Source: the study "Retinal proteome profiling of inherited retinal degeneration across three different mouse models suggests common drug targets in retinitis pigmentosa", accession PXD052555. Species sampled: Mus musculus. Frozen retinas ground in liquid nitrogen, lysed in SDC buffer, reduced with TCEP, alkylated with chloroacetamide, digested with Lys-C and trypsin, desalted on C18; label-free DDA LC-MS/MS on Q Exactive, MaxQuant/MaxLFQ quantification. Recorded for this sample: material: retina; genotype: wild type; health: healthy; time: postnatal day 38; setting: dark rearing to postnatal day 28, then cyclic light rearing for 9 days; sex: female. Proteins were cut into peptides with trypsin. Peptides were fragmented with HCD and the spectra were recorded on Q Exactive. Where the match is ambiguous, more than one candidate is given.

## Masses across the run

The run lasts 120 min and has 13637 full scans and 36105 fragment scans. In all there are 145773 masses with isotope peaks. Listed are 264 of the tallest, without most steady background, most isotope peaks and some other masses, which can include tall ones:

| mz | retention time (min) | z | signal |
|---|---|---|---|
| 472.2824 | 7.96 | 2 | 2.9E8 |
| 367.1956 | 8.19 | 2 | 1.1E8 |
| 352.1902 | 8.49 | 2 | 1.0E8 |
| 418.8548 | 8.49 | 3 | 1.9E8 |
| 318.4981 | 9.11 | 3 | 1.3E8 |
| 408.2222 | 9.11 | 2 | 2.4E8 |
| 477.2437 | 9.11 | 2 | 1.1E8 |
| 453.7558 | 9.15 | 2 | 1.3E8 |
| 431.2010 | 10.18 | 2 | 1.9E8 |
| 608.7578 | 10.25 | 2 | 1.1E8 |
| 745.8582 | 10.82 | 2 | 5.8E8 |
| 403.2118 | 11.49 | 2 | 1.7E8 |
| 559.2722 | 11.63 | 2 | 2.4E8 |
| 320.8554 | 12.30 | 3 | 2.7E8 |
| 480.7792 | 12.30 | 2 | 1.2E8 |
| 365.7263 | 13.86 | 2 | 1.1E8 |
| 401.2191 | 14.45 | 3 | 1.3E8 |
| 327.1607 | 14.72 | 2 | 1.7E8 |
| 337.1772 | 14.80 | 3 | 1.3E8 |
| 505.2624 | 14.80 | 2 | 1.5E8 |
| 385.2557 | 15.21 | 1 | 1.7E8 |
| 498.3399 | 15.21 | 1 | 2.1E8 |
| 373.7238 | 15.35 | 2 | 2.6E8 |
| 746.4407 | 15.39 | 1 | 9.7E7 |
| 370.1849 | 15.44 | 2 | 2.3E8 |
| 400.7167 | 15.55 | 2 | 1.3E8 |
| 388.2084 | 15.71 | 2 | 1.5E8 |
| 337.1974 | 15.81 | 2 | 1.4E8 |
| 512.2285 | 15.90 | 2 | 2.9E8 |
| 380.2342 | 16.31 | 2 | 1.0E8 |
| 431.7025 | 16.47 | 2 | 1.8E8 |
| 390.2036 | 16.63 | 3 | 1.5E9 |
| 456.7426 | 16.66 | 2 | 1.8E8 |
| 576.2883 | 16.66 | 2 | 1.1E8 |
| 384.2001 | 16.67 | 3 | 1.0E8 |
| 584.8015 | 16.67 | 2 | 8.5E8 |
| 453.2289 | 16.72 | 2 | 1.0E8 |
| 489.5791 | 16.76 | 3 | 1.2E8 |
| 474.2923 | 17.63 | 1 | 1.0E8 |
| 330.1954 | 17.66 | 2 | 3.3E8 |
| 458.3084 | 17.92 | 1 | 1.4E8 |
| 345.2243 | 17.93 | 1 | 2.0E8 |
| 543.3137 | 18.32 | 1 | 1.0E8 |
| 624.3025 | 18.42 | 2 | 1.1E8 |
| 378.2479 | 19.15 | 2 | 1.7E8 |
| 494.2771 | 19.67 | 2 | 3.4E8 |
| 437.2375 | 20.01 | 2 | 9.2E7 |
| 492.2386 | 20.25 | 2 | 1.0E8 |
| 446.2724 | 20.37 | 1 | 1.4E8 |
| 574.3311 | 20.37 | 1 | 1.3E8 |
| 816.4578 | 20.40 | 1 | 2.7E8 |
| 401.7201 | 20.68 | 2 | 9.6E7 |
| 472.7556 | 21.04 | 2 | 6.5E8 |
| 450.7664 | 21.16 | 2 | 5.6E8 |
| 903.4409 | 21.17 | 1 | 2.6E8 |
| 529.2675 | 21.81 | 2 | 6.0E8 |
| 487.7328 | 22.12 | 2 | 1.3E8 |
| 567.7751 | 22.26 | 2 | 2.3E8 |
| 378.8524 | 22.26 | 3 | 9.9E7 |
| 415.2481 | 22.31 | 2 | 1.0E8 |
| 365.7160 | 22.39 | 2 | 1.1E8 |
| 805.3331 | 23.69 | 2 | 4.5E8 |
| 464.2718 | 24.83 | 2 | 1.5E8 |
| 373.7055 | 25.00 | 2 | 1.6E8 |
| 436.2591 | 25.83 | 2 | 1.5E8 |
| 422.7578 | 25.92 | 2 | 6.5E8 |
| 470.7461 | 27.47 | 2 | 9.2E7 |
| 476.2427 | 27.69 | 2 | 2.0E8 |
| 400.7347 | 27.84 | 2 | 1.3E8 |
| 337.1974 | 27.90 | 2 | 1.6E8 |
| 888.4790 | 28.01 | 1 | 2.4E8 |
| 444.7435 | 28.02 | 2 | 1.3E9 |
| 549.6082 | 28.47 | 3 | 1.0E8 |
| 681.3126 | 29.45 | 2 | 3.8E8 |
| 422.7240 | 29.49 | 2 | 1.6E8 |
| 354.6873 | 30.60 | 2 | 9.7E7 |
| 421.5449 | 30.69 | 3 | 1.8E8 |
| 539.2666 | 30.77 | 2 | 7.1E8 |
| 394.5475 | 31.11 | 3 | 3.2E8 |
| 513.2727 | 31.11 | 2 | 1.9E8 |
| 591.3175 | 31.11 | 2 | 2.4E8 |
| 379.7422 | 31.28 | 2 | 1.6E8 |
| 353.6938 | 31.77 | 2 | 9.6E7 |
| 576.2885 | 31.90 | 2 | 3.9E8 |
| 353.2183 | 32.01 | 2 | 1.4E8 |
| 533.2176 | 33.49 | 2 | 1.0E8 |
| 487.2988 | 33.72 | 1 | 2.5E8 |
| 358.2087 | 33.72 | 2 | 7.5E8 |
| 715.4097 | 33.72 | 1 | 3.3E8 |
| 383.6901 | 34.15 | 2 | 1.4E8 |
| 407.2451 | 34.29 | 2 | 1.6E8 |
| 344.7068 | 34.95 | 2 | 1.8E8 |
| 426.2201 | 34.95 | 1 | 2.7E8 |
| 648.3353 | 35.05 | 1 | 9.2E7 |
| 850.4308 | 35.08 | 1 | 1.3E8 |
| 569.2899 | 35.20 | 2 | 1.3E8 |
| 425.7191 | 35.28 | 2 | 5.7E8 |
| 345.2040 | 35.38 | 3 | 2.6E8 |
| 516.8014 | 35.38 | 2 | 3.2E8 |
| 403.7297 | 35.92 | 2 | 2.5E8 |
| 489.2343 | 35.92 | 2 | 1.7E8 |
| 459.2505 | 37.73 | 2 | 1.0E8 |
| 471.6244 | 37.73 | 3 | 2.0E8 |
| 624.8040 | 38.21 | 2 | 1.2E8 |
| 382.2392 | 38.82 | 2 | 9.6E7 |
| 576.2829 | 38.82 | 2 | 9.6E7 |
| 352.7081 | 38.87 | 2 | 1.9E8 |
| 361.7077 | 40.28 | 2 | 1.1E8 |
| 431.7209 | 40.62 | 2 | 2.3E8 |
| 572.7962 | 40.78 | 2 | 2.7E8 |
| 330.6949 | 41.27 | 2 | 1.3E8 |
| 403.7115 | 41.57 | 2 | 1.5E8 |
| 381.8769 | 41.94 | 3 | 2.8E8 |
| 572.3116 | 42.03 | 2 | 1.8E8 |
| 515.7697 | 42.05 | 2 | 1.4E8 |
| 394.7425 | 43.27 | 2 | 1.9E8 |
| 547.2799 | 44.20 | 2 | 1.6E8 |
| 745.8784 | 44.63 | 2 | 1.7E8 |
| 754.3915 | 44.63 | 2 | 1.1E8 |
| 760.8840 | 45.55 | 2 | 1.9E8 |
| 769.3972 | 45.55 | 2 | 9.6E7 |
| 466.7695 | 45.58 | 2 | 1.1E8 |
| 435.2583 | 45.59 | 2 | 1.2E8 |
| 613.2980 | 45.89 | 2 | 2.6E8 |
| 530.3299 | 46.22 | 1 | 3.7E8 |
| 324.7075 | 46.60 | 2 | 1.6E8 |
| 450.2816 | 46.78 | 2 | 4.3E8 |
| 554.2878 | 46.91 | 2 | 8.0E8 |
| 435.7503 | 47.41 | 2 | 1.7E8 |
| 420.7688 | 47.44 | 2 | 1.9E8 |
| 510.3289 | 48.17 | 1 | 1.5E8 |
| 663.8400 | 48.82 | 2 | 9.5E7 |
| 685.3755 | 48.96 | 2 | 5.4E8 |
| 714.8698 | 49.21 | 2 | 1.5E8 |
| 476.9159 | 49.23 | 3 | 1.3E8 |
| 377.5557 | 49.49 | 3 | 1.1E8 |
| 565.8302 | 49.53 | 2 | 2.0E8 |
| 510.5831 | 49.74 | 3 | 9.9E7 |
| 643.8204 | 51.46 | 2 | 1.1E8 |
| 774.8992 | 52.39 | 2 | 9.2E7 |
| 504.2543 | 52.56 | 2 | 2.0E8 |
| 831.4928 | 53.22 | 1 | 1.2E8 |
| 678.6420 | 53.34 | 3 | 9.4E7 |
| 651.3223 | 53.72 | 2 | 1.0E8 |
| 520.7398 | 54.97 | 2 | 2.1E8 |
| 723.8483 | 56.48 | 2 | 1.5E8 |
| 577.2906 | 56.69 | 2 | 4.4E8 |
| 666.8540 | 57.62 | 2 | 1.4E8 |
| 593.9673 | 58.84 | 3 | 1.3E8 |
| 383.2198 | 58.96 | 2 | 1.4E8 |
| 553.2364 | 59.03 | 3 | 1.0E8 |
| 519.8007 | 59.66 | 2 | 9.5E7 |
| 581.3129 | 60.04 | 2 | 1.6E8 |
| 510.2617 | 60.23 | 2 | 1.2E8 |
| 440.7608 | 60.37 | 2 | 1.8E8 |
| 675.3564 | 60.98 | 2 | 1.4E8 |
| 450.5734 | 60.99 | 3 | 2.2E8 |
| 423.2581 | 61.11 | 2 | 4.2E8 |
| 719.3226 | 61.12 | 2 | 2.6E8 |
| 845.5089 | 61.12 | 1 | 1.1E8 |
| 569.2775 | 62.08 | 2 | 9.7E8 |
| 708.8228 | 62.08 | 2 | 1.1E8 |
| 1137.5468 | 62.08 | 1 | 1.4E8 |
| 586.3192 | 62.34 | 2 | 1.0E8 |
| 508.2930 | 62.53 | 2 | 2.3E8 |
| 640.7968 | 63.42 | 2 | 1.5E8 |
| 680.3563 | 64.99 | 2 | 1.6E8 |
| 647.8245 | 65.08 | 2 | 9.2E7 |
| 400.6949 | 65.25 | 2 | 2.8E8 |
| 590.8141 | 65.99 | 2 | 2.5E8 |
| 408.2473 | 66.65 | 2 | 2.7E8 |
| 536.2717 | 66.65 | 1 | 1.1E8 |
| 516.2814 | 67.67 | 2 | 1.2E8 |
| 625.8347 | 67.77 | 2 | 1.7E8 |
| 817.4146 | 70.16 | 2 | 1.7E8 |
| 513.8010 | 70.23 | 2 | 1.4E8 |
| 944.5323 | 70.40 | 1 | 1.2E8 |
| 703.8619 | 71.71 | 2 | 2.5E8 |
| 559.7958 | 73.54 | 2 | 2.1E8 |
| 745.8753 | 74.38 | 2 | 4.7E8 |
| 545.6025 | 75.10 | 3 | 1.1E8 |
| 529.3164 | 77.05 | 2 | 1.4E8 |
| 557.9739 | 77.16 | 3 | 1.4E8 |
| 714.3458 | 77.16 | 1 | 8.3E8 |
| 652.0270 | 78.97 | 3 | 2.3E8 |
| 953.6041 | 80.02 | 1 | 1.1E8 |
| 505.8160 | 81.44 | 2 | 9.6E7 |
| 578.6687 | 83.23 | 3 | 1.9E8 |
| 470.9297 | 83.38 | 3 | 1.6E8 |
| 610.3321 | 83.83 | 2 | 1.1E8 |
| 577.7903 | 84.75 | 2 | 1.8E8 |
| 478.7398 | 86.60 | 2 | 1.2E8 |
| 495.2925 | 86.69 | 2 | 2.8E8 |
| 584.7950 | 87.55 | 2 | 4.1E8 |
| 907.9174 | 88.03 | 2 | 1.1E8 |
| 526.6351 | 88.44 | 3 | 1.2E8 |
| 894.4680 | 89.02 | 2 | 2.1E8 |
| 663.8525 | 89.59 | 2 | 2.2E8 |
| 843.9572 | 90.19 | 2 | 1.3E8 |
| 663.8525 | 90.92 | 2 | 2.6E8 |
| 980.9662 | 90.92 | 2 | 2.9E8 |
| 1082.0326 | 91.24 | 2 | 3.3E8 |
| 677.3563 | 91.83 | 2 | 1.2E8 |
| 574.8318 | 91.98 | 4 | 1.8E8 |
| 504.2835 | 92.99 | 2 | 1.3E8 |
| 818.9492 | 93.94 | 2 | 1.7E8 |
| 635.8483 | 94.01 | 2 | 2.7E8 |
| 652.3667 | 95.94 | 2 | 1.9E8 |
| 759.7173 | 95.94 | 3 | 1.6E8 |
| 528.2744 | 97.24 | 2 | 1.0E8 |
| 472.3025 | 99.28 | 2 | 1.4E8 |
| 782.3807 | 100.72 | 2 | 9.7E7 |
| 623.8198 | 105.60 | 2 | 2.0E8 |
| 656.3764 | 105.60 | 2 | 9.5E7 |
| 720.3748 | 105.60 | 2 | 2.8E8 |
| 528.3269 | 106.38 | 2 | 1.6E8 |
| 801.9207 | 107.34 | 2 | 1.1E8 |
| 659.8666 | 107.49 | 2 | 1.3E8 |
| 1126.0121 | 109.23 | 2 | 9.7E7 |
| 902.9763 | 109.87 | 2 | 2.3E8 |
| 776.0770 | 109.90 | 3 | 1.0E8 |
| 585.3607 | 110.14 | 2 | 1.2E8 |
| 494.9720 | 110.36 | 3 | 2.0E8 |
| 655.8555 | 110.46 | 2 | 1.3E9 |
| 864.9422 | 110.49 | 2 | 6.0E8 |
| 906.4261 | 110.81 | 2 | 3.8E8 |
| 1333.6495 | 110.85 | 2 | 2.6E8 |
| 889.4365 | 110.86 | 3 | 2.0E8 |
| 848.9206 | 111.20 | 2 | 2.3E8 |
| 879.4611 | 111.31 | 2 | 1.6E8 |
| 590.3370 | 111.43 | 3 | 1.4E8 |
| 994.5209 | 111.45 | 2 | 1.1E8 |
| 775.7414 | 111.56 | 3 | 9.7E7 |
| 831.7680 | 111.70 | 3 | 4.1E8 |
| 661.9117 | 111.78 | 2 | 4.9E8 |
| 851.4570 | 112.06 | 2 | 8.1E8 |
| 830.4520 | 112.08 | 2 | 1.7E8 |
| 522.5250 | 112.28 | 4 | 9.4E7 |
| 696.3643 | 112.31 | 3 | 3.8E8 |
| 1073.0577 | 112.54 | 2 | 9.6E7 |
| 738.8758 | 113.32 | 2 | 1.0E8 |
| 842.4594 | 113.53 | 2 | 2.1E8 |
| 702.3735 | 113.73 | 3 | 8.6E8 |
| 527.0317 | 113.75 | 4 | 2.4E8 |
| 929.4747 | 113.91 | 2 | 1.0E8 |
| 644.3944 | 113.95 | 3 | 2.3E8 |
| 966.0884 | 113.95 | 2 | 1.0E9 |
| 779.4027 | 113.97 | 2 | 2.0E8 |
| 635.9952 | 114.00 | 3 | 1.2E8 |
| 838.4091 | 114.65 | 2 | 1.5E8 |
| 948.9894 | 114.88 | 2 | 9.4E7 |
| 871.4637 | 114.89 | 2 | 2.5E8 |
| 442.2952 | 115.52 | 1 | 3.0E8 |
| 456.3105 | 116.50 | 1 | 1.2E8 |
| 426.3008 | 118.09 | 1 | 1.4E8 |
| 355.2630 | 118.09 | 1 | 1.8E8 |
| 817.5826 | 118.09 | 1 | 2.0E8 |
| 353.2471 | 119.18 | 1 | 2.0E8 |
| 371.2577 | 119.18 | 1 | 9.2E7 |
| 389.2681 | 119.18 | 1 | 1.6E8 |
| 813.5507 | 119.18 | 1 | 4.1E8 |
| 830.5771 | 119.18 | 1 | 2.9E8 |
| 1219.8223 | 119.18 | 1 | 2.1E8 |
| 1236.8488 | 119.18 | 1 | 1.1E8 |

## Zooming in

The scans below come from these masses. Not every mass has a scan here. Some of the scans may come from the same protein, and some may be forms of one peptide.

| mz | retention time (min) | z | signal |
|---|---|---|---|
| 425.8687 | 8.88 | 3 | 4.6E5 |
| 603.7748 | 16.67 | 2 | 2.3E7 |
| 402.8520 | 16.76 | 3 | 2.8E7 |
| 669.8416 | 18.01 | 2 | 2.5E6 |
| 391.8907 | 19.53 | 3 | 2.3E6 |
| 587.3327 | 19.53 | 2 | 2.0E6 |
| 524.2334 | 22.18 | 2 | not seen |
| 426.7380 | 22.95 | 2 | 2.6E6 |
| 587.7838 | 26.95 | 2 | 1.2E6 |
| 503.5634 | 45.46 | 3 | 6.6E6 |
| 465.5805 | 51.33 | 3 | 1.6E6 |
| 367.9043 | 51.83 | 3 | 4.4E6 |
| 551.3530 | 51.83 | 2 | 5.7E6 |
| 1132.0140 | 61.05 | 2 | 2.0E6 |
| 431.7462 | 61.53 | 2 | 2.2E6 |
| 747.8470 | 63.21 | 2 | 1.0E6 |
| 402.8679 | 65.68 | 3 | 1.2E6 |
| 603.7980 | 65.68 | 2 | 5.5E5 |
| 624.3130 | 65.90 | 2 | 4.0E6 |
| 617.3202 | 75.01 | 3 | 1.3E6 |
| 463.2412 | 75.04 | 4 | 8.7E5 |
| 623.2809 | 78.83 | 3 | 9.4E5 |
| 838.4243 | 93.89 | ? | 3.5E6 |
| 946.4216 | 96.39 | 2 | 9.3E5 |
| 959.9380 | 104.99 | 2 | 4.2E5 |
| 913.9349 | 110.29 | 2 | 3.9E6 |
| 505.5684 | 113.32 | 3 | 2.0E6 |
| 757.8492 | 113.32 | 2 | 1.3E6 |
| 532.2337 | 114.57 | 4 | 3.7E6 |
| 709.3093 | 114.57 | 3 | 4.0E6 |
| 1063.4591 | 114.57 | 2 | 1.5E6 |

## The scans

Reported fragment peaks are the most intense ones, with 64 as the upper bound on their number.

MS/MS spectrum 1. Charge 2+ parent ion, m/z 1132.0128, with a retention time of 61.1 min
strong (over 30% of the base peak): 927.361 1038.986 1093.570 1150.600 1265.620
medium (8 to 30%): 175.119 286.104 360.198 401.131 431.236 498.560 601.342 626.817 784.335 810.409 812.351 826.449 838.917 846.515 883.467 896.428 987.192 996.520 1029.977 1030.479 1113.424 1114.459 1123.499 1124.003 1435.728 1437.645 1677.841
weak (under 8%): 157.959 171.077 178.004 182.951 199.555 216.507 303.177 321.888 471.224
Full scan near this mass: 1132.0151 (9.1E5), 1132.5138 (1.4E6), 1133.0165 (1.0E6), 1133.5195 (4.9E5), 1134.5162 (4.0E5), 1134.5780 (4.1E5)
Candidate: GEP[+15.9949]GDDGPSGLDGPP[+15.9949]GPQGLAGQR (70%)
Interpreted peaks: 171.077 is internal-P[+15.9949]G, 175.119 is y1+, 286.104 is internal-P[+15.9949]GD, 303.177 is y2+, 360.198 is y3+, 401.131 is internal-P[+15.9949]GDD, 431.236 is y4+, 601.342 is y6+, 810.409 is y17++, 826.449 is y8+, 838.917 is y18++, 883.467 is y9+, 896.428 is y19++, 996.520 is y10+, 1029.977 is y22-H2O++, 1030.479 is y22-NH3++, 1038.986 is y22++, 1093.570 is y11+, 1113.424 is b12+, 1123.499 is prec-NH3++, 1124.003 is prec-NH3++ 13C, 1150.600 is y12+, 1265.620 is y13+, 1435.728 is y15+

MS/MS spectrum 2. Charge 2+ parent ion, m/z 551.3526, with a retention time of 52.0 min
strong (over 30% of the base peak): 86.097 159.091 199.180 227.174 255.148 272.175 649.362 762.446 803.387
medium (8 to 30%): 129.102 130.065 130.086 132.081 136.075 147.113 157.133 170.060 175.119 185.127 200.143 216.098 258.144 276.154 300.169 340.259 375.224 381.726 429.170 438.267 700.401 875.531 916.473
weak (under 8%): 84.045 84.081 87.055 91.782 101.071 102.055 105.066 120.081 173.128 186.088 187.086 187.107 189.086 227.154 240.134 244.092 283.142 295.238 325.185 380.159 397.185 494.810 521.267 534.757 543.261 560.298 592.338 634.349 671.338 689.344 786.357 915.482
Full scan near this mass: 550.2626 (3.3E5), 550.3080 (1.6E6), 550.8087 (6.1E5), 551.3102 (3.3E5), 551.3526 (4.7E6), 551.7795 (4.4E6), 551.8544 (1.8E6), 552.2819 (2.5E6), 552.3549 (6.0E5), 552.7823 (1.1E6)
Candidate: LLIIGTTSRK (99%)
Interpreted peaks: 84.081 is immonium K-NH3, 86.097 is immonium L/I, 129.102 is y1-H2O+, 130.086 is y1-NH3+, 147.113 is y1+, 189.086 is internal-TS, 199.180 is a2+, 227.174 is b2+, 325.185 is y6++, 340.259 is b3+, 381.726 is y7++, 438.267 is y8++, 494.810 is y9++, 592.338 is y5+, 649.362 is y6+, 762.446 is y7+, 875.531 is y8+
Probable second peptide in the scan: WLNENAVEK/2 at m/z 551.78, with 276.154 is y2+, 300.169 is b2+, 375.224 is y3+, 689.344 is y6+, 803.387 is y7+, 916.473 is y8+

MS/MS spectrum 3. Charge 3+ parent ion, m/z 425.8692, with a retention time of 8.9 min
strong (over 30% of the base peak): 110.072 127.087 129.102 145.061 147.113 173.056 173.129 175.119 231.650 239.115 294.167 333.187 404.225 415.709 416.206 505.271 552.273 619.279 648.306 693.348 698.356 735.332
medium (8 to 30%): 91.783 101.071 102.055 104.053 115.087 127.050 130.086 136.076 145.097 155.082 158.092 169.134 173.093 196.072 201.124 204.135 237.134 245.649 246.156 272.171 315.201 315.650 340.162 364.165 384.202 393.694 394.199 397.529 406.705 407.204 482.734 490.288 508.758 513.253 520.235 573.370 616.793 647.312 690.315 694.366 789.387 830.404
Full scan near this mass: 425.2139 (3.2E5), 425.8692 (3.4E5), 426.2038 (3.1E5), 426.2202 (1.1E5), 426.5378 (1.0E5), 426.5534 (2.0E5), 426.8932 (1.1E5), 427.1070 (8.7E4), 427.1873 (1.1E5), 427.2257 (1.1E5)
Candidate: DGSSVHSTTASAR (99%)
Interpreted peaks: 110.072 is immonium H, 145.061 is a2+, 158.092 is y1-NH3+, 173.056 is b2+, 175.119 is y1+, 246.156 is y2+, 333.187 is y3+, 404.225 is y4+, 406.705 is y8-H2O++, 415.709 is y8++, 505.271 is y5+, 508.758 is y10++, 552.273 is y11++, 693.348 is y7+, 830.404 is y8+

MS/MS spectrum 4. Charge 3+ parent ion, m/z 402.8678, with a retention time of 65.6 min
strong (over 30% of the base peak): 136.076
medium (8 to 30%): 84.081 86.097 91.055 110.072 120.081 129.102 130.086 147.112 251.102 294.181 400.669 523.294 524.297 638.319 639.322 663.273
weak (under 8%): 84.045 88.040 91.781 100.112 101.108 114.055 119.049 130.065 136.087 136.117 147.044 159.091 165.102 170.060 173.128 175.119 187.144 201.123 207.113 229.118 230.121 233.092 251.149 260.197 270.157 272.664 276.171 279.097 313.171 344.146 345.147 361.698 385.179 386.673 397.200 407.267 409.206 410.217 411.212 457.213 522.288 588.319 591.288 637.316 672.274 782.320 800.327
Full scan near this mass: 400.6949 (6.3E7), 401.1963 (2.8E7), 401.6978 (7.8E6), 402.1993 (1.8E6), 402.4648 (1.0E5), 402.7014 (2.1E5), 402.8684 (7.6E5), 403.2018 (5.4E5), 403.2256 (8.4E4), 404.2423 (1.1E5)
Candidate: [+42.0106]-ARDYDHLFK (99%)
Interpreted peaks: 84.081 is immonium K-NH3, 86.097 is immonium L/I, 88.040 is immonium D, 101.108 is immonium K, 110.072 is immonium H, 114.055 is b1+, 120.081 is immonium F, 129.102 is y1-H2O+, 130.086 is y1-NH3+, 136.076 is immonium Y, 147.112 is y1+, 251.102 is internal-DY-CO, 251.149 is internal-HL, 270.157 is b2+, 272.664 is y4++, 276.171 is y2-H2O+, 279.097 is internal-DY, 294.181 is y2+, 385.179 is b3+, 397.200 is prec-NH3+++, 400.669 is b6++, 407.267 is y3+, 457.213 is b7++, 663.273 is b5+, 782.320 is b6-H2O+, 800.327 is b6+

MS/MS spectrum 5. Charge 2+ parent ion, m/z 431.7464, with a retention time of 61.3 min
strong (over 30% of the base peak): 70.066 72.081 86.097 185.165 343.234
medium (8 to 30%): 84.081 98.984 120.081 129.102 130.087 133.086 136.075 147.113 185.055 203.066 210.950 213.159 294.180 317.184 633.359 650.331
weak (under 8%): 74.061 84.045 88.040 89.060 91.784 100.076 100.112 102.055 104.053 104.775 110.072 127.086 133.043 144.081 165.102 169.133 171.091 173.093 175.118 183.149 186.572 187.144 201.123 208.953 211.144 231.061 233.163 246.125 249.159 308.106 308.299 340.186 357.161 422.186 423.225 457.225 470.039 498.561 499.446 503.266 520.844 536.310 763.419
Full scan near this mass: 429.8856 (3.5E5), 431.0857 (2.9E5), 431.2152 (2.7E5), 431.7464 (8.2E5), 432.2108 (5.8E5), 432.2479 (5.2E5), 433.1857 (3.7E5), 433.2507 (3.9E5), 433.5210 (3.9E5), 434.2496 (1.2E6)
Candidate: VLFC[+57.0215]PVK (99%)
Interpreted peaks: 70.066 is immonium P, 72.081 is immonium V, 84.081 is immonium K-NH3, 86.097 is immonium L/I, 120.081 is immonium F, 129.102 is y1-H2O+, 130.087 is y1-NH3+, 133.043 is immonium C(cam), 147.113 is y1+, 185.165 is a2+, 213.159 is b2+, 308.106 is internal-FC[+57.0215], 343.234 is y3+, 357.161 is internal-C[+57.0215]PV, 503.266 is y4+, 650.331 is y5+, 763.419 is y6+

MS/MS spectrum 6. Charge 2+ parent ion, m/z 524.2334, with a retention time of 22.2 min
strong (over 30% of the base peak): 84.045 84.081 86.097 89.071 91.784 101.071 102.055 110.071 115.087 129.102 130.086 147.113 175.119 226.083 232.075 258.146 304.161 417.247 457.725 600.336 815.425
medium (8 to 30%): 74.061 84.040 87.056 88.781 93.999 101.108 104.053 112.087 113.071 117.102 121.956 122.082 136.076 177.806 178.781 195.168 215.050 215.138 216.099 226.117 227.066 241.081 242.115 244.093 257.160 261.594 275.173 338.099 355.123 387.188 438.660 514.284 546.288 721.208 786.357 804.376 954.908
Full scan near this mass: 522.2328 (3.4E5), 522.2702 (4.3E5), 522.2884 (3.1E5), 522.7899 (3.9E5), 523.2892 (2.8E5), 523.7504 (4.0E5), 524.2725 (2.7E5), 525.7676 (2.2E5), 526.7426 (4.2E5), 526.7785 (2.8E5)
Candidate: ENEEELER (99%)
Interpreted peaks: 84.045 is immonium E-H2O, 86.097 is immonium L/I, 87.056 is immonium N, 102.055 is a1+, 112.087 is immonium R-NH3, 175.119 is y1+, 216.099 is a2+, 226.083 is b2-H2O+, 227.066 is b2-NH3+, 244.093 is b2+, 304.161 is y2+, 355.123 is b3-H2O+, 417.247 is y3+, 546.288 is y4+, 786.357 is y6-H2O+, 804.376 is y6+

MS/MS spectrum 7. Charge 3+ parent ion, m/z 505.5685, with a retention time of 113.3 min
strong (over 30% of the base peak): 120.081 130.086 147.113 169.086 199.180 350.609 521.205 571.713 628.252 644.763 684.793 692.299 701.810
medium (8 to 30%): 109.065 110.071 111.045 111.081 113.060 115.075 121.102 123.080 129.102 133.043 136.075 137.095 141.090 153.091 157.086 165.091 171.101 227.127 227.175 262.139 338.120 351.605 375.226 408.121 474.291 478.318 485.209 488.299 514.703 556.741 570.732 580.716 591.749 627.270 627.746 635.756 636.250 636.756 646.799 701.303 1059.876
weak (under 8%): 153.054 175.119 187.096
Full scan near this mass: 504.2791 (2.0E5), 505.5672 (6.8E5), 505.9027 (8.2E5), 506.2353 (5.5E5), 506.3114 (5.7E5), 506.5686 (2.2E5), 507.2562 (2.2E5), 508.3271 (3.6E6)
Candidate: LIC[+57.0215]C[+57.0215]DILDVLDK with a calcium ion in place of two protons (+37.947 Da) (unlocalised) (90%)
Interpreted peaks: 129.102 is y1-H2O+, 130.086 is y1-NH3+, 133.043 is immonium C(cam), 147.113 is y1+, 199.180 is a2+, 227.175 is b2+, 262.139 is y2+, 375.226 is y3+, 474.291 is y4+, 627.270 is y5+, 635.756 is y10-H2O++, 636.250 is y10-NH3++, 636.756 is y10-NH3++ 13C, 644.763 is y10++, 692.299 is y11-H2O++, 701.303 is y11++, 701.810 is y11++ 13C

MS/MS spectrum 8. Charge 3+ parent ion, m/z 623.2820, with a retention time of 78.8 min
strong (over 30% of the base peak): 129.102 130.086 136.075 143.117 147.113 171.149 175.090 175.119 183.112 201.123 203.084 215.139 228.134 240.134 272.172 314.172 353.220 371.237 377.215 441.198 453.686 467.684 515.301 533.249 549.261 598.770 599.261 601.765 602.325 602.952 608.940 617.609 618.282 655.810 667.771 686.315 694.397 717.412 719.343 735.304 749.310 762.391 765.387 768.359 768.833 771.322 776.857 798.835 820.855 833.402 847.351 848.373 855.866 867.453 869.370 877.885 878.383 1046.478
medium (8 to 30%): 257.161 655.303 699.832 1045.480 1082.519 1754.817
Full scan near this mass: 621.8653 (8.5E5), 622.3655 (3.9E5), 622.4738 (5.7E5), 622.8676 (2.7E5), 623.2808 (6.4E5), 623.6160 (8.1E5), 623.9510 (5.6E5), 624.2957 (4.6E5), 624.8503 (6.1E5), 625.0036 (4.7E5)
Candidate: INVYYNEATGGNYVPR and a calcium ion in place of two protons (+37.947 Da), position not fixed by the fragments (40%)
Interpreted peaks: 136.075 is immonium Y, 175.119 is y1+, 228.134 is b2+, 272.172 is y2+, 371.237 is y3+, 617.609 is prec-NH3+++, 762.391 is y7+, 771.322 is y13++, 820.855 is y14++, 869.370 is y15-NH3++, 877.885 is y15++, 878.383 is y15++ 13C

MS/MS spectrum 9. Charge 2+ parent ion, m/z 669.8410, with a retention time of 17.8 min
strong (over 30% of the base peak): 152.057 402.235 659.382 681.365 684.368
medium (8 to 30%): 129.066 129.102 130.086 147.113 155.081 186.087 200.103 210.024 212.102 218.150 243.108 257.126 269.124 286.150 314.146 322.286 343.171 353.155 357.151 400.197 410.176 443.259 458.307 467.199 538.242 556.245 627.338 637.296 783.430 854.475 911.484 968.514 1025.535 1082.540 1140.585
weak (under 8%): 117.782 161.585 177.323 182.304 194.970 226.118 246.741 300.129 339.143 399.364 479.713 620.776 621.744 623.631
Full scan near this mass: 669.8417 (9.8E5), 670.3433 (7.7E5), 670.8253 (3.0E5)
Candidate: AGAGGGGGAVGPQPSAK (99%)
Interpreted peaks: 129.066 is b2+, 129.102 is y1-H2O+, 130.086 is y1-NH3+, 147.113 is y1+, 155.081 is internal-GP, 186.087 is internal-GAG, 200.103 is b3+, 218.150 is y2+, 226.118 is internal-PQ, 243.108 is internal-GAGG, 257.126 is b4+, 286.150 is a5+, 314.146 is b5+, 353.155 is b6-H2O+, 402.235 is y4+, 410.176 is b7-H2O+, 467.199 is b8-H2O+, 538.242 is b9-H2O+, 556.245 is b9+, 627.338 is y6+, 684.368 is y7+, 783.430 is y8+, 854.475 is y9+, 911.484 is y10+, 968.514 is y11+, 1025.535 is y12+

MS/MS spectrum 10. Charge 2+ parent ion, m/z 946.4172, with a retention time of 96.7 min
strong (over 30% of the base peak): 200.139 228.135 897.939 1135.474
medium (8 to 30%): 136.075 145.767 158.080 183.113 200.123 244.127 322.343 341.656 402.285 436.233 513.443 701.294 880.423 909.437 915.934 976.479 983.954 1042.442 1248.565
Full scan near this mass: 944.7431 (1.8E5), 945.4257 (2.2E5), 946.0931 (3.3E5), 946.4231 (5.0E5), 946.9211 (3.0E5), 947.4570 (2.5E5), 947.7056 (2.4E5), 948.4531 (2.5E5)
Candidate: NISEAELEEYTSTM[+15.9949]MK (30%) / NISEAELEEYTSTMM[+15.9949]K (30%)
Same sequence; the site is what is uncertain.
Interpreted peaks (first sequence): 136.075 is immonium Y, 200.139 is a2+, 228.135 is b2+, 1135.474 is y9+, 1248.565 is y10+

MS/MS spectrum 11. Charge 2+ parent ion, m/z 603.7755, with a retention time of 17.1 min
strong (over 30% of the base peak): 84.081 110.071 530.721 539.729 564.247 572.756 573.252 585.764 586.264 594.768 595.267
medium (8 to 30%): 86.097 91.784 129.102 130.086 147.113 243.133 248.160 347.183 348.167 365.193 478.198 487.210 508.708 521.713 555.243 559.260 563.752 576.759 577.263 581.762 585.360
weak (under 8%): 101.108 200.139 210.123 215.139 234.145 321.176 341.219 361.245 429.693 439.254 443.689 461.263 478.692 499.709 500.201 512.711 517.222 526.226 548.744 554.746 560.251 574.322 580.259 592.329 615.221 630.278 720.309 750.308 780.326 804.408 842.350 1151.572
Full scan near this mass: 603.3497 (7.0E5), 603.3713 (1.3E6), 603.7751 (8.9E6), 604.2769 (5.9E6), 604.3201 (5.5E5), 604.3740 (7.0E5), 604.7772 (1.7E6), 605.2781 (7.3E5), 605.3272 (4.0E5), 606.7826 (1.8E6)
Candidate: QVHPDTGISSK with a calcium ion in place of two protons (+37.947 Da) (unlocalised) (90%)
Interpreted peaks: 84.081 is immonium K-NH3, 86.097 is immonium L/I, 101.108 is immonium K, 110.071 is immonium H, 129.102 is y1-H2O+, 130.086 is y1-NH3+, 147.113 is y1+, 200.139 is a2+, 210.123 is b2-H2O+, 234.145 is y2+, 321.176 is y3+, 347.183 is b3-H2O+, 348.167 is b3-NH3+, 365.193 is b3+, 443.689 is b8++, 478.198 is b9-H2O++, 478.692 is b9-NH3++, 487.210 is b9++, 521.713 is b10-H2O++, 530.721 is b10++, 574.322 is y6-H2O+, 592.329 is y6+, 594.768 is prec-H2O++, 595.267 is prec-NH3++, 615.221 is b5+, 842.350 is y8+

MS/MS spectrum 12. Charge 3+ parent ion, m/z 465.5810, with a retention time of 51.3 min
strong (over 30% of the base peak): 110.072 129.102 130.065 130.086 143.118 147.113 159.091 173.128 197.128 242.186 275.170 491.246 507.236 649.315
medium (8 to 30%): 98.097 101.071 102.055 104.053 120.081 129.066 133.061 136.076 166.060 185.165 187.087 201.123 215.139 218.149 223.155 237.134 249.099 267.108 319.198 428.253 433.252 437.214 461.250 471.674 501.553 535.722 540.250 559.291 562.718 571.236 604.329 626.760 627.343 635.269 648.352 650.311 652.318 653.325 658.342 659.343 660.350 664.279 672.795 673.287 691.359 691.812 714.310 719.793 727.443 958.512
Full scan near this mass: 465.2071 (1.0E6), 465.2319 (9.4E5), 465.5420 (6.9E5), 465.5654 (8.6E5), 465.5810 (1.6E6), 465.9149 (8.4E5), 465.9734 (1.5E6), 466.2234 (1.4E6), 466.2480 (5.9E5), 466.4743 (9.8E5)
Candidate: [+57.0215]-IEHPGLSIGDTAK (60%) / IEH[+57.0215]PGLSIGDTAK (10%)
Same sequence; the site is what is uncertain.
Interpreted peaks (first sequence): 102.055 is immonium E, 110.072 is immonium H, 129.102 is y1-H2O+, 130.086 is y1-NH3+, 143.118 is a1+, 147.113 is y1+, 201.123 is y2-NH3+, 218.149 is y2+, 319.198 is y3+, 437.214 is b3+, 491.246 is y5+, 604.329 is y6+, 691.359 is y7+, 958.512 is y10+

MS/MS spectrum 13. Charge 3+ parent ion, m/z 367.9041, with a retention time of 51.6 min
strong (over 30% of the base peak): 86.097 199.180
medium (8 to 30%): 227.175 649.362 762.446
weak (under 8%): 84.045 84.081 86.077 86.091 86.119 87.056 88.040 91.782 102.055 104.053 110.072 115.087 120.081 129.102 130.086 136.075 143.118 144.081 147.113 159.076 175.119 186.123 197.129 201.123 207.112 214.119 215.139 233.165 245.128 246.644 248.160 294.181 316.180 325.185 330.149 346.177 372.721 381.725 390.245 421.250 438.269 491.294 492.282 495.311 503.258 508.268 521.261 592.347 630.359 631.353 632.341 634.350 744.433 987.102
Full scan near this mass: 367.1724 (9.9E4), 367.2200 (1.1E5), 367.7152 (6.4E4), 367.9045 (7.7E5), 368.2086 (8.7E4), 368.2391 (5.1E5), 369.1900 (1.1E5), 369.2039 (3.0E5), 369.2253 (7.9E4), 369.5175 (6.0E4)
The same neutral mass as scan 2, in a different charge state and at about the same time. The peaks in common include that scan's b2+, y1+, y6+, y6++, y7+, y7++ and y8++.
Candidate: LLIIGTTSRK (99%)
Interpreted peaks: 84.081 is immonium K-NH3, 86.097 is immonium L/I, 129.102 is y1-H2O+, 130.086 is y1-NH3+, 147.113 is y1+, 159.076 is internal-GT, 199.180 is a2+, 227.175 is b2+, 316.180 is y6-H2O++, 325.185 is y6++, 372.721 is y7-H2O++, 381.725 is y7++, 390.245 is y3+, 438.269 is y8++, 491.294 is y4+, 631.353 is y6-H2O+, 632.341 is y6-NH3+, 649.362 is y6+, 744.433 is y7-H2O+, 762.446 is y7+

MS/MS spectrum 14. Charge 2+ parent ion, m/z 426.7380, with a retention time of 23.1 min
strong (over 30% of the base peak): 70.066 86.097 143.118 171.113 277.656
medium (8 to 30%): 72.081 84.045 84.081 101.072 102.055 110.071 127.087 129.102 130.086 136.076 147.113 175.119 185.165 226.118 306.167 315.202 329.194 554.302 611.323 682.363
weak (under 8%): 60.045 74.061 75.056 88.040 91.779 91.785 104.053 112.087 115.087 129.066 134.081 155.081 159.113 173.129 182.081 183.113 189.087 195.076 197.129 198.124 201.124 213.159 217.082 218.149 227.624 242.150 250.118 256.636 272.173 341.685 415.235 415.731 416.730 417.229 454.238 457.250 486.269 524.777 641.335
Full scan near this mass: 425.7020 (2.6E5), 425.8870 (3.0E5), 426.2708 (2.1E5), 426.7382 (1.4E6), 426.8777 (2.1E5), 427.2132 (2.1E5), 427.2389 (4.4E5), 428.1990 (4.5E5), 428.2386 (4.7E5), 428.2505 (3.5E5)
Candidate: GIAGPQGPR (99%)
Interpreted peaks: 70.066 is immonium P, 84.045 is immonium Q-NH3, 86.097 is immonium L/I, 101.072 is immonium Q, 112.087 is immonium R-NH3, 127.087 is internal-GP-CO, 129.066 is internal-AG, 143.118 is a2+, 155.081 is internal-GP, 171.113 is b2+, 175.119 is y1+, 198.124 is internal-PQ-CO, 226.118 is internal-PQ, 242.150 is b3+, 272.173 is y2+, 277.656 is y5++, 306.167 is y6++, 329.194 is y3+, 341.685 is y7++, 457.250 is y4+, 554.302 is y5+, 611.323 is y6+, 682.363 is y7+

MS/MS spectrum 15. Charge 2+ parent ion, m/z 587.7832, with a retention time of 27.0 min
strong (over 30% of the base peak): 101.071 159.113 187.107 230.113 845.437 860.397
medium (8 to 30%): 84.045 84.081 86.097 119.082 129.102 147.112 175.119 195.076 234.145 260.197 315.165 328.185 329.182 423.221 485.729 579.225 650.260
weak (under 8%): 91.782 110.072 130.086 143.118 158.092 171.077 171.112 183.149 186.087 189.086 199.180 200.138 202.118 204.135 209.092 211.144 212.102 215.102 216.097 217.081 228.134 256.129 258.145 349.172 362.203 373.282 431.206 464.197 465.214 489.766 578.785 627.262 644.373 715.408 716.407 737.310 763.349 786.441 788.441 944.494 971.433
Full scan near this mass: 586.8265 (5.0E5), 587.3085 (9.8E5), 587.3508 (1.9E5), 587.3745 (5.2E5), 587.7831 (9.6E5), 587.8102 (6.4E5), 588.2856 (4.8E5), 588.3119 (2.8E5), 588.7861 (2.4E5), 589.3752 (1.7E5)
Candidate: SVQPLADDDSK (99%)
Interpreted peaks: 84.045 is immonium Q-NH3, 84.081 is immonium K-NH3, 86.097 is immonium L/I, 101.071 is immonium Q, 129.102 is y1-H2O+, 130.086 is y1-NH3+, 147.112 is y1+, 159.113 is a2+, 187.107 is b2+, 234.145 is y2+, 315.165 is b3+, 349.172 is y3+, 464.197 is y4+, 485.729 is y9-H2O++, 579.225 is y5+, 627.262 is internal-PLADDD, 650.260 is y6+, 763.349 is y7+, 860.397 is y8+, 971.433 is y9-NH3+

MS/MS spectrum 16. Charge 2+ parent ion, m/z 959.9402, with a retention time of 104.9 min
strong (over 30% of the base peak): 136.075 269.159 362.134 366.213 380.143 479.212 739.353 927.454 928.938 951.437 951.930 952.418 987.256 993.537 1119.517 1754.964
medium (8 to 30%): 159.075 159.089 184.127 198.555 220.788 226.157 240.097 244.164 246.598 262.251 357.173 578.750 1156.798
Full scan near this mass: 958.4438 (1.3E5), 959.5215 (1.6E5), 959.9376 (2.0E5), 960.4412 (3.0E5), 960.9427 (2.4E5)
Candidate: DTYVIEC[+57.0215]EGIGMANPHL (90%)
Interpreted peaks: 136.075 is immonium Y, 269.159 is y2+, 357.173 is internal-EGIG, 362.134 is b3-H2O+, 366.213 is y3+, 380.143 is b3+, 479.212 is b4+, 739.353 is y7+

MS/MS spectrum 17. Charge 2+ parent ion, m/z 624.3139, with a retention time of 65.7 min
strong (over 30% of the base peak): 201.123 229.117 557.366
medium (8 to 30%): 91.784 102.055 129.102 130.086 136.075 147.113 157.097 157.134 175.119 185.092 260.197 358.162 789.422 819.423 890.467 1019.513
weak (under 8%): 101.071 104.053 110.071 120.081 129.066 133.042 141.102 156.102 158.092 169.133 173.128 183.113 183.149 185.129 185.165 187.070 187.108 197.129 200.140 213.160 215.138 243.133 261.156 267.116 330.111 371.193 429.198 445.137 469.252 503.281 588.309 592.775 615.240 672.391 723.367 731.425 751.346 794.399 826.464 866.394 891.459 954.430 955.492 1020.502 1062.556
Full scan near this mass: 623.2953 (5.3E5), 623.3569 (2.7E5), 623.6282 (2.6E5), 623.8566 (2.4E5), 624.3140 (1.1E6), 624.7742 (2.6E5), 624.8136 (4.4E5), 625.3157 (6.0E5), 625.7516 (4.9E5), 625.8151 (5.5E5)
Candidate: DIEAM[+15.9949]DPSILK (99%)
Interpreted peaks: 102.055 is immonium E, 104.053 is immonium M, 129.102 is y1-H2O+, 130.086 is y1-NH3+, 147.113 is y1+, 157.097 is internal-PS-CO, 185.092 is internal-PS, 201.123 is a2+, 215.138 is internal-IE-CO, 229.117 is b2+, 243.133 is internal-IE, 260.197 is y2+, 358.162 is b3+, 429.198 is b4+, 557.366 is y5+, 672.391 is y6+, 819.423 is y7+, 826.464 is y8-CH4SO+, 890.467 is y8+, 1019.513 is y9+

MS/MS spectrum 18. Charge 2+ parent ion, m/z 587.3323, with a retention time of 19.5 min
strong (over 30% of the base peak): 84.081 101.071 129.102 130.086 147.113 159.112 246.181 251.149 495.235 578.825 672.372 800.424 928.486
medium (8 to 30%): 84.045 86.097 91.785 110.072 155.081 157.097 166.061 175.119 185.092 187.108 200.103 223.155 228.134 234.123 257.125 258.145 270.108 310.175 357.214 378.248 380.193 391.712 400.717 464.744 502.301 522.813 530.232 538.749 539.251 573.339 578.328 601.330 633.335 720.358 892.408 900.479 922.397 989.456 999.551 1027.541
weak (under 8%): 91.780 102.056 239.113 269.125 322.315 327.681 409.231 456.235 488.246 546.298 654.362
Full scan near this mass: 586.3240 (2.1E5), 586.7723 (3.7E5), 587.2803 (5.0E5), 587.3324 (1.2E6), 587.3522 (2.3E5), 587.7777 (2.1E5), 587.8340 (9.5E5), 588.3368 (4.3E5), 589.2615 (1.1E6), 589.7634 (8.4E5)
Candidate: ERTTIAQQVK (99%)
Interpreted peaks: 84.045 is immonium E-H2O, 84.081 is immonium K-NH3, 86.097 is immonium L/I, 101.071 is immonium Q, 102.056 is a1+, 129.102 is y1-H2O+, 130.086 is y1-NH3+, 147.113 is y1+, 200.103 is internal-AQ, 228.134 is internal-QV, 246.181 is y2+, 257.125 is internal-QQ, 269.125 is b2-NH3+, 327.681 is b6-H2O++, 357.214 is y3-NH3+, 391.712 is b7-H2O++, 400.717 is b7++, 456.235 is b8-NH3++, 464.744 is b8++, 488.246 is b4+, 502.301 is y4+, 522.813 is y9++, 573.339 is y5+, 578.328 is prec-H2O++, 578.825 is prec-NH3++, 601.330 is b5+, 654.362 is b6-H2O+, 672.372 is b6+, 800.424 is b7+, 928.486 is b8+, 999.551 is a9+, 1027.541 is b9+

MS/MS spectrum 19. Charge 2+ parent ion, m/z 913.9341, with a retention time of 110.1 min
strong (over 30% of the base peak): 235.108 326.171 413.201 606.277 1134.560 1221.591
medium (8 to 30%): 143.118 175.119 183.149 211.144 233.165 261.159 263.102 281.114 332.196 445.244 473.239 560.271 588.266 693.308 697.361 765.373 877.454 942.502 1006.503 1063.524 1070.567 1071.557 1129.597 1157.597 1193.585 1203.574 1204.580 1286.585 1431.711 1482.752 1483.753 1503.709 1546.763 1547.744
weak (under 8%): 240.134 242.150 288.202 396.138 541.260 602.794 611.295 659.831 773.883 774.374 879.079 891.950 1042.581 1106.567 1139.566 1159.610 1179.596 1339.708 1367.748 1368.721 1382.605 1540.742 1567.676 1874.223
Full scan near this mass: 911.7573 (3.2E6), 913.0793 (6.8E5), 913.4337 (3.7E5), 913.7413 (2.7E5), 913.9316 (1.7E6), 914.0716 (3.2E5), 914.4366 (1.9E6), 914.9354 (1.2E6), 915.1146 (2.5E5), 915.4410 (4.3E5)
Candidate: FLALM[+15.9949]REEGASPLDFD (99%)
Interpreted peaks: 183.149 is internal-PL-CO, 211.144 is internal-PL, 233.165 is a2+, 261.159 is b2+, 263.102 is y2-H2O+, 281.114 is y2+, 326.171 is internal-PLD, 332.196 is b3+, 396.138 is y3+, 413.201 is internal-SPLD, 445.244 is internal-LALM[+15.9949], 473.239 is internal-PLDF, 588.266 is y5-H2O+, 602.794 is b11-NH3++, 606.277 is y5+, 611.295 is b11++, 659.831 is b12++, 693.308 is y6+, 765.373 is b14-NH3++, 773.883 is b14++, 877.454 is b7+, 942.502 is b8-CH4SO+, 1006.503 is b8+, 1063.524 is b9+, 1070.567 is b10-CH4SO+, 1106.567 is a10+, 1134.560 is b10+, 1157.597 is b11-CH4SO+, 1203.574 is b11-H2O+, 1204.580 is b11-NH3+, 1221.591 is b11+, 1382.605 is y12+, 1431.711 is b13+, 1482.752 is b14-CH4SO+, 1483.753 is b14-CH4SO+ 13C, 1546.763 is b14+

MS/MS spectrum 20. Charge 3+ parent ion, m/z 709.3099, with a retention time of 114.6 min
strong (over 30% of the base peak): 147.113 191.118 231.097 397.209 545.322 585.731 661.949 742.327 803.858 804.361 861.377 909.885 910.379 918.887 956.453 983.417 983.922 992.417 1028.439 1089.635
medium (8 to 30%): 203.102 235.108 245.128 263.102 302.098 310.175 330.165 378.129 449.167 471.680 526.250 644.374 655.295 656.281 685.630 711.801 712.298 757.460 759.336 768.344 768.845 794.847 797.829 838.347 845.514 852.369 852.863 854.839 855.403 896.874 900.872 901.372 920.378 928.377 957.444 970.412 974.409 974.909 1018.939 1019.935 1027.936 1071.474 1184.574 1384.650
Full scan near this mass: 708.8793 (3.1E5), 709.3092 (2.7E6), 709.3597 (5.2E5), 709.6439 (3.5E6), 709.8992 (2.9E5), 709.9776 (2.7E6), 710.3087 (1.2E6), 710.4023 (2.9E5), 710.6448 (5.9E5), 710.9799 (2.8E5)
Candidate: AAFDDAIAELDTLSEESYK plus a calcium ion in place of two protons (+37.947 Da), site not determined (90%)
Interpreted peaks: 147.113 is y1+, 235.108 is internal-FD-CO, 263.102 is internal-FD, 302.098 is internal-DDA, 310.175 is y2+, 330.165 is internal-LDT, 378.129 is internal-FDD, 397.209 is y3+, 449.167 is internal-AFDD, 526.250 is y4+, 655.295 is y5+, 661.949 is y17+++, 685.630 is y18+++, 711.801 is y12++, 712.298 is y12++ 13C, 742.327 is y6+, 759.336 is y13-H2O++, 768.344 is y13++, 768.845 is y13++ 13C, 794.847 is y14-H2O++, 803.858 is y14++, 804.361 is y14++ 13C, 852.369 is y15-H2O++, 852.863 is y15-NH3++, 855.403 is y7+, 861.377 is y15++, 909.885 is y16-H2O++, 910.379 is y16-NH3++, 918.887 is y16++, 956.453 is y8+, 983.417 is y17-H2O++, 983.922 is y17-NH3++, 992.417 is y17++, 1018.939 is y18-H2O++, 1027.936 is y18++, 1028.439 is y18++ 13C, 1071.474 is y9+, 1184.574 is y10+

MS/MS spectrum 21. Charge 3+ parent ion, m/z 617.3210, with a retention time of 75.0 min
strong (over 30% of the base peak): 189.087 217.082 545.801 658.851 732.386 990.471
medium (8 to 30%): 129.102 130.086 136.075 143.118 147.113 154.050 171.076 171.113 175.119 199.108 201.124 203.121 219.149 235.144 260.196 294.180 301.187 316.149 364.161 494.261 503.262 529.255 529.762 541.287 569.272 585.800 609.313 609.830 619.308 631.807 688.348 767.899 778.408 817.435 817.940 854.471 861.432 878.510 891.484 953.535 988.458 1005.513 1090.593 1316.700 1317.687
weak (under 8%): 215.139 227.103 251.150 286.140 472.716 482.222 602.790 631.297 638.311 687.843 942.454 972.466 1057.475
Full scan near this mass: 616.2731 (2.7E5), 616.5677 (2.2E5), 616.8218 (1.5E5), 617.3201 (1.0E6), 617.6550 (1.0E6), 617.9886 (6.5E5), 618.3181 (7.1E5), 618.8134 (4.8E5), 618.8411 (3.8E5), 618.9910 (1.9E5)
Candidate: SEVAFPEHVDTQHLIK (99%)
Interpreted peaks: 129.102 is y1-H2O+, 130.086 is y1-NH3+, 143.118 is internal-VA-CO, 147.113 is y1+, 171.113 is internal-VA, 189.087 is a2+, 199.108 is internal-PE-CO, 217.082 is b2+, 227.103 is internal-PE, 251.150 is internal-HL, 260.196 is y2+, 316.149 is b3+, 364.161 is internal-PEH, 545.801 is y9++, 631.297 is b6+, 658.851 is y11++, 732.386 is y12++, 767.899 is y13++, 817.435 is y14++, 817.940 is y14++ 13C, 854.471 is y7+, 953.535 is y8+, 1090.593 is y9+, 1316.700 is y11+

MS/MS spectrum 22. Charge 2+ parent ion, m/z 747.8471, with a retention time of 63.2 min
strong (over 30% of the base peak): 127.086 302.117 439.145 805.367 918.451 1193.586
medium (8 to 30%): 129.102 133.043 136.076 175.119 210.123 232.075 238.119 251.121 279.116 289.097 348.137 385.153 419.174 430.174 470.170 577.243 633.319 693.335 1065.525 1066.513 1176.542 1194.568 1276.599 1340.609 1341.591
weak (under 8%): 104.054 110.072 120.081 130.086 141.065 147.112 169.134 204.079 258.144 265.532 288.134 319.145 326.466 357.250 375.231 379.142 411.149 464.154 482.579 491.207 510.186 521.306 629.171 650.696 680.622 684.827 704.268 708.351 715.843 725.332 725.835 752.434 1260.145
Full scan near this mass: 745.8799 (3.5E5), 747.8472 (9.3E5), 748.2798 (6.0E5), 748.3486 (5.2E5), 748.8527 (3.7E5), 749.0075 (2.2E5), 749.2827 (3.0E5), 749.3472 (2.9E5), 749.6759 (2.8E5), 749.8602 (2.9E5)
Candidate: unassigned

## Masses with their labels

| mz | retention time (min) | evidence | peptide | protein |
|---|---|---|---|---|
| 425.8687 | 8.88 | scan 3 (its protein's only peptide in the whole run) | DGSSVHSTTASAR | Irf2bpl (rests on one peptide) |
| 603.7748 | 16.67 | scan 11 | QVHPDTGISSK with a calcium ion in place of two protons (+37.947 Da) (unlocalised) | H2bc7 (or a close relative) |
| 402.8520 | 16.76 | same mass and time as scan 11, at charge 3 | QVHPDTGISSK + a calcium ion in place of two protons (+37.947 Da) (site open) | H2bc7 (or a close relative) |
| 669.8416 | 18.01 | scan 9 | AGAGGGGGAVGPQPSAK | Cenpv |
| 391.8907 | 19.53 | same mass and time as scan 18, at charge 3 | ERTTIAQQVK | Nsf |
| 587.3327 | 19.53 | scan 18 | ERTTIAQQVK | Nsf |
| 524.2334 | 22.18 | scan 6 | ENEEELER | Pi4ka |
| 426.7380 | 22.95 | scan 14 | GIAGPQGPR | Col2a1 |
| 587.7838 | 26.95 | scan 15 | SVQPLADDDSK | Pde1b |
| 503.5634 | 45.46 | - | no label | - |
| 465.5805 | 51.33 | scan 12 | [+57.0215]-IEHPGLSIGDTAK (uncertain) | Hmgb2, if the peptide is right |
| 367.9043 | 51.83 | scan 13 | LLIIGTTSRK | Nsf |
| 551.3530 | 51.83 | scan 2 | LLIIGTTSRK | Nsf |
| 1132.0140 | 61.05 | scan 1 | GEP[+15.9949]GDDGPSGLDGPP[+15.9949]GPQGLAGQR (uncertain) | Col2a1, if the peptide is right |
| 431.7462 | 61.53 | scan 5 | VLFC[+57.0215]PVK | Sae1 |
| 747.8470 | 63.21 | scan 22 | no label | - |
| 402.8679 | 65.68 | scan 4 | [+42.0106]-ARDYDHLFK | Rab35 |
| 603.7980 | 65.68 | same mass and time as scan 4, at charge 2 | [+42.0106]-ARDYDHLFK | Rab35 |
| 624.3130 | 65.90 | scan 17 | DIEAM[+15.9949]DPSILK | Nsf |
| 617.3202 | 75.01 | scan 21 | SEVAFPEHVDTQHLIK | Ttc8 |
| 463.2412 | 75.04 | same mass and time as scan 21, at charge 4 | SEVAFPEHVDTQHLIK | Ttc8 |
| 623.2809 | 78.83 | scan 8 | INVYYNEATGGNYVPR + a calcium ion in place of two protons (+37.947 Da) (site open) (only a guess) | Tubb4a, if the peptide is right |
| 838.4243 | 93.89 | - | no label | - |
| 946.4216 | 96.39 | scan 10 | NISEAELEEYTSTM[+15.9949]MK (only a guess) | Scgn, if the peptide is right |
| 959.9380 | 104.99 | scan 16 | DTYVIEC[+57.0215]EGIGMANPHL | RtcA |
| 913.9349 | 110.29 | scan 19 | FLALM[+15.9949]REEGASPLDFD | Nsf |
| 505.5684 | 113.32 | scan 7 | LIC[+57.0215]C[+57.0215]DILDVLDK and a calcium ion in place of two protons (+37.947 Da), position not fixed by the fragments | Ywhae |
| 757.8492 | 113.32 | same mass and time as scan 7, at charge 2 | LIC[+57.0215]C[+57.0215]DILDVLDK with a calcium ion in place of two protons (+37.947 Da) (unlocalised) | Ywhae |
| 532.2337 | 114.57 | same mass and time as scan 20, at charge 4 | AAFDDAIAELDTLSEESYK plus a calcium ion in place of two protons (+37.947 Da), site not determined | Ywhae |
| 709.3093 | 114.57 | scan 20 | AAFDDAIAELDTLSEESYK with a calcium ion in place of two protons (+37.947 Da); the site is not settled | Ywhae |
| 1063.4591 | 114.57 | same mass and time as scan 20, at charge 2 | AAFDDAIAELDTLSEESYK with a calcium ion in place of two protons (+37.947 Da); the site is not settled | Ywhae |

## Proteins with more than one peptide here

- Scans 2, 13, 17, 18 and 19: 4 peptides of Vesicle-fusing ATPase (Nsf, P46460). These scans cover residues 151-161, 640-649, 690-699 and 729-744 of its 744 residues.
- Scans 7 and 20: 2 peptides of 14-3-3 protein epsilon (Ywhae, P62259). These scans cover residues 95-106 and 197-215 of its 255 residues.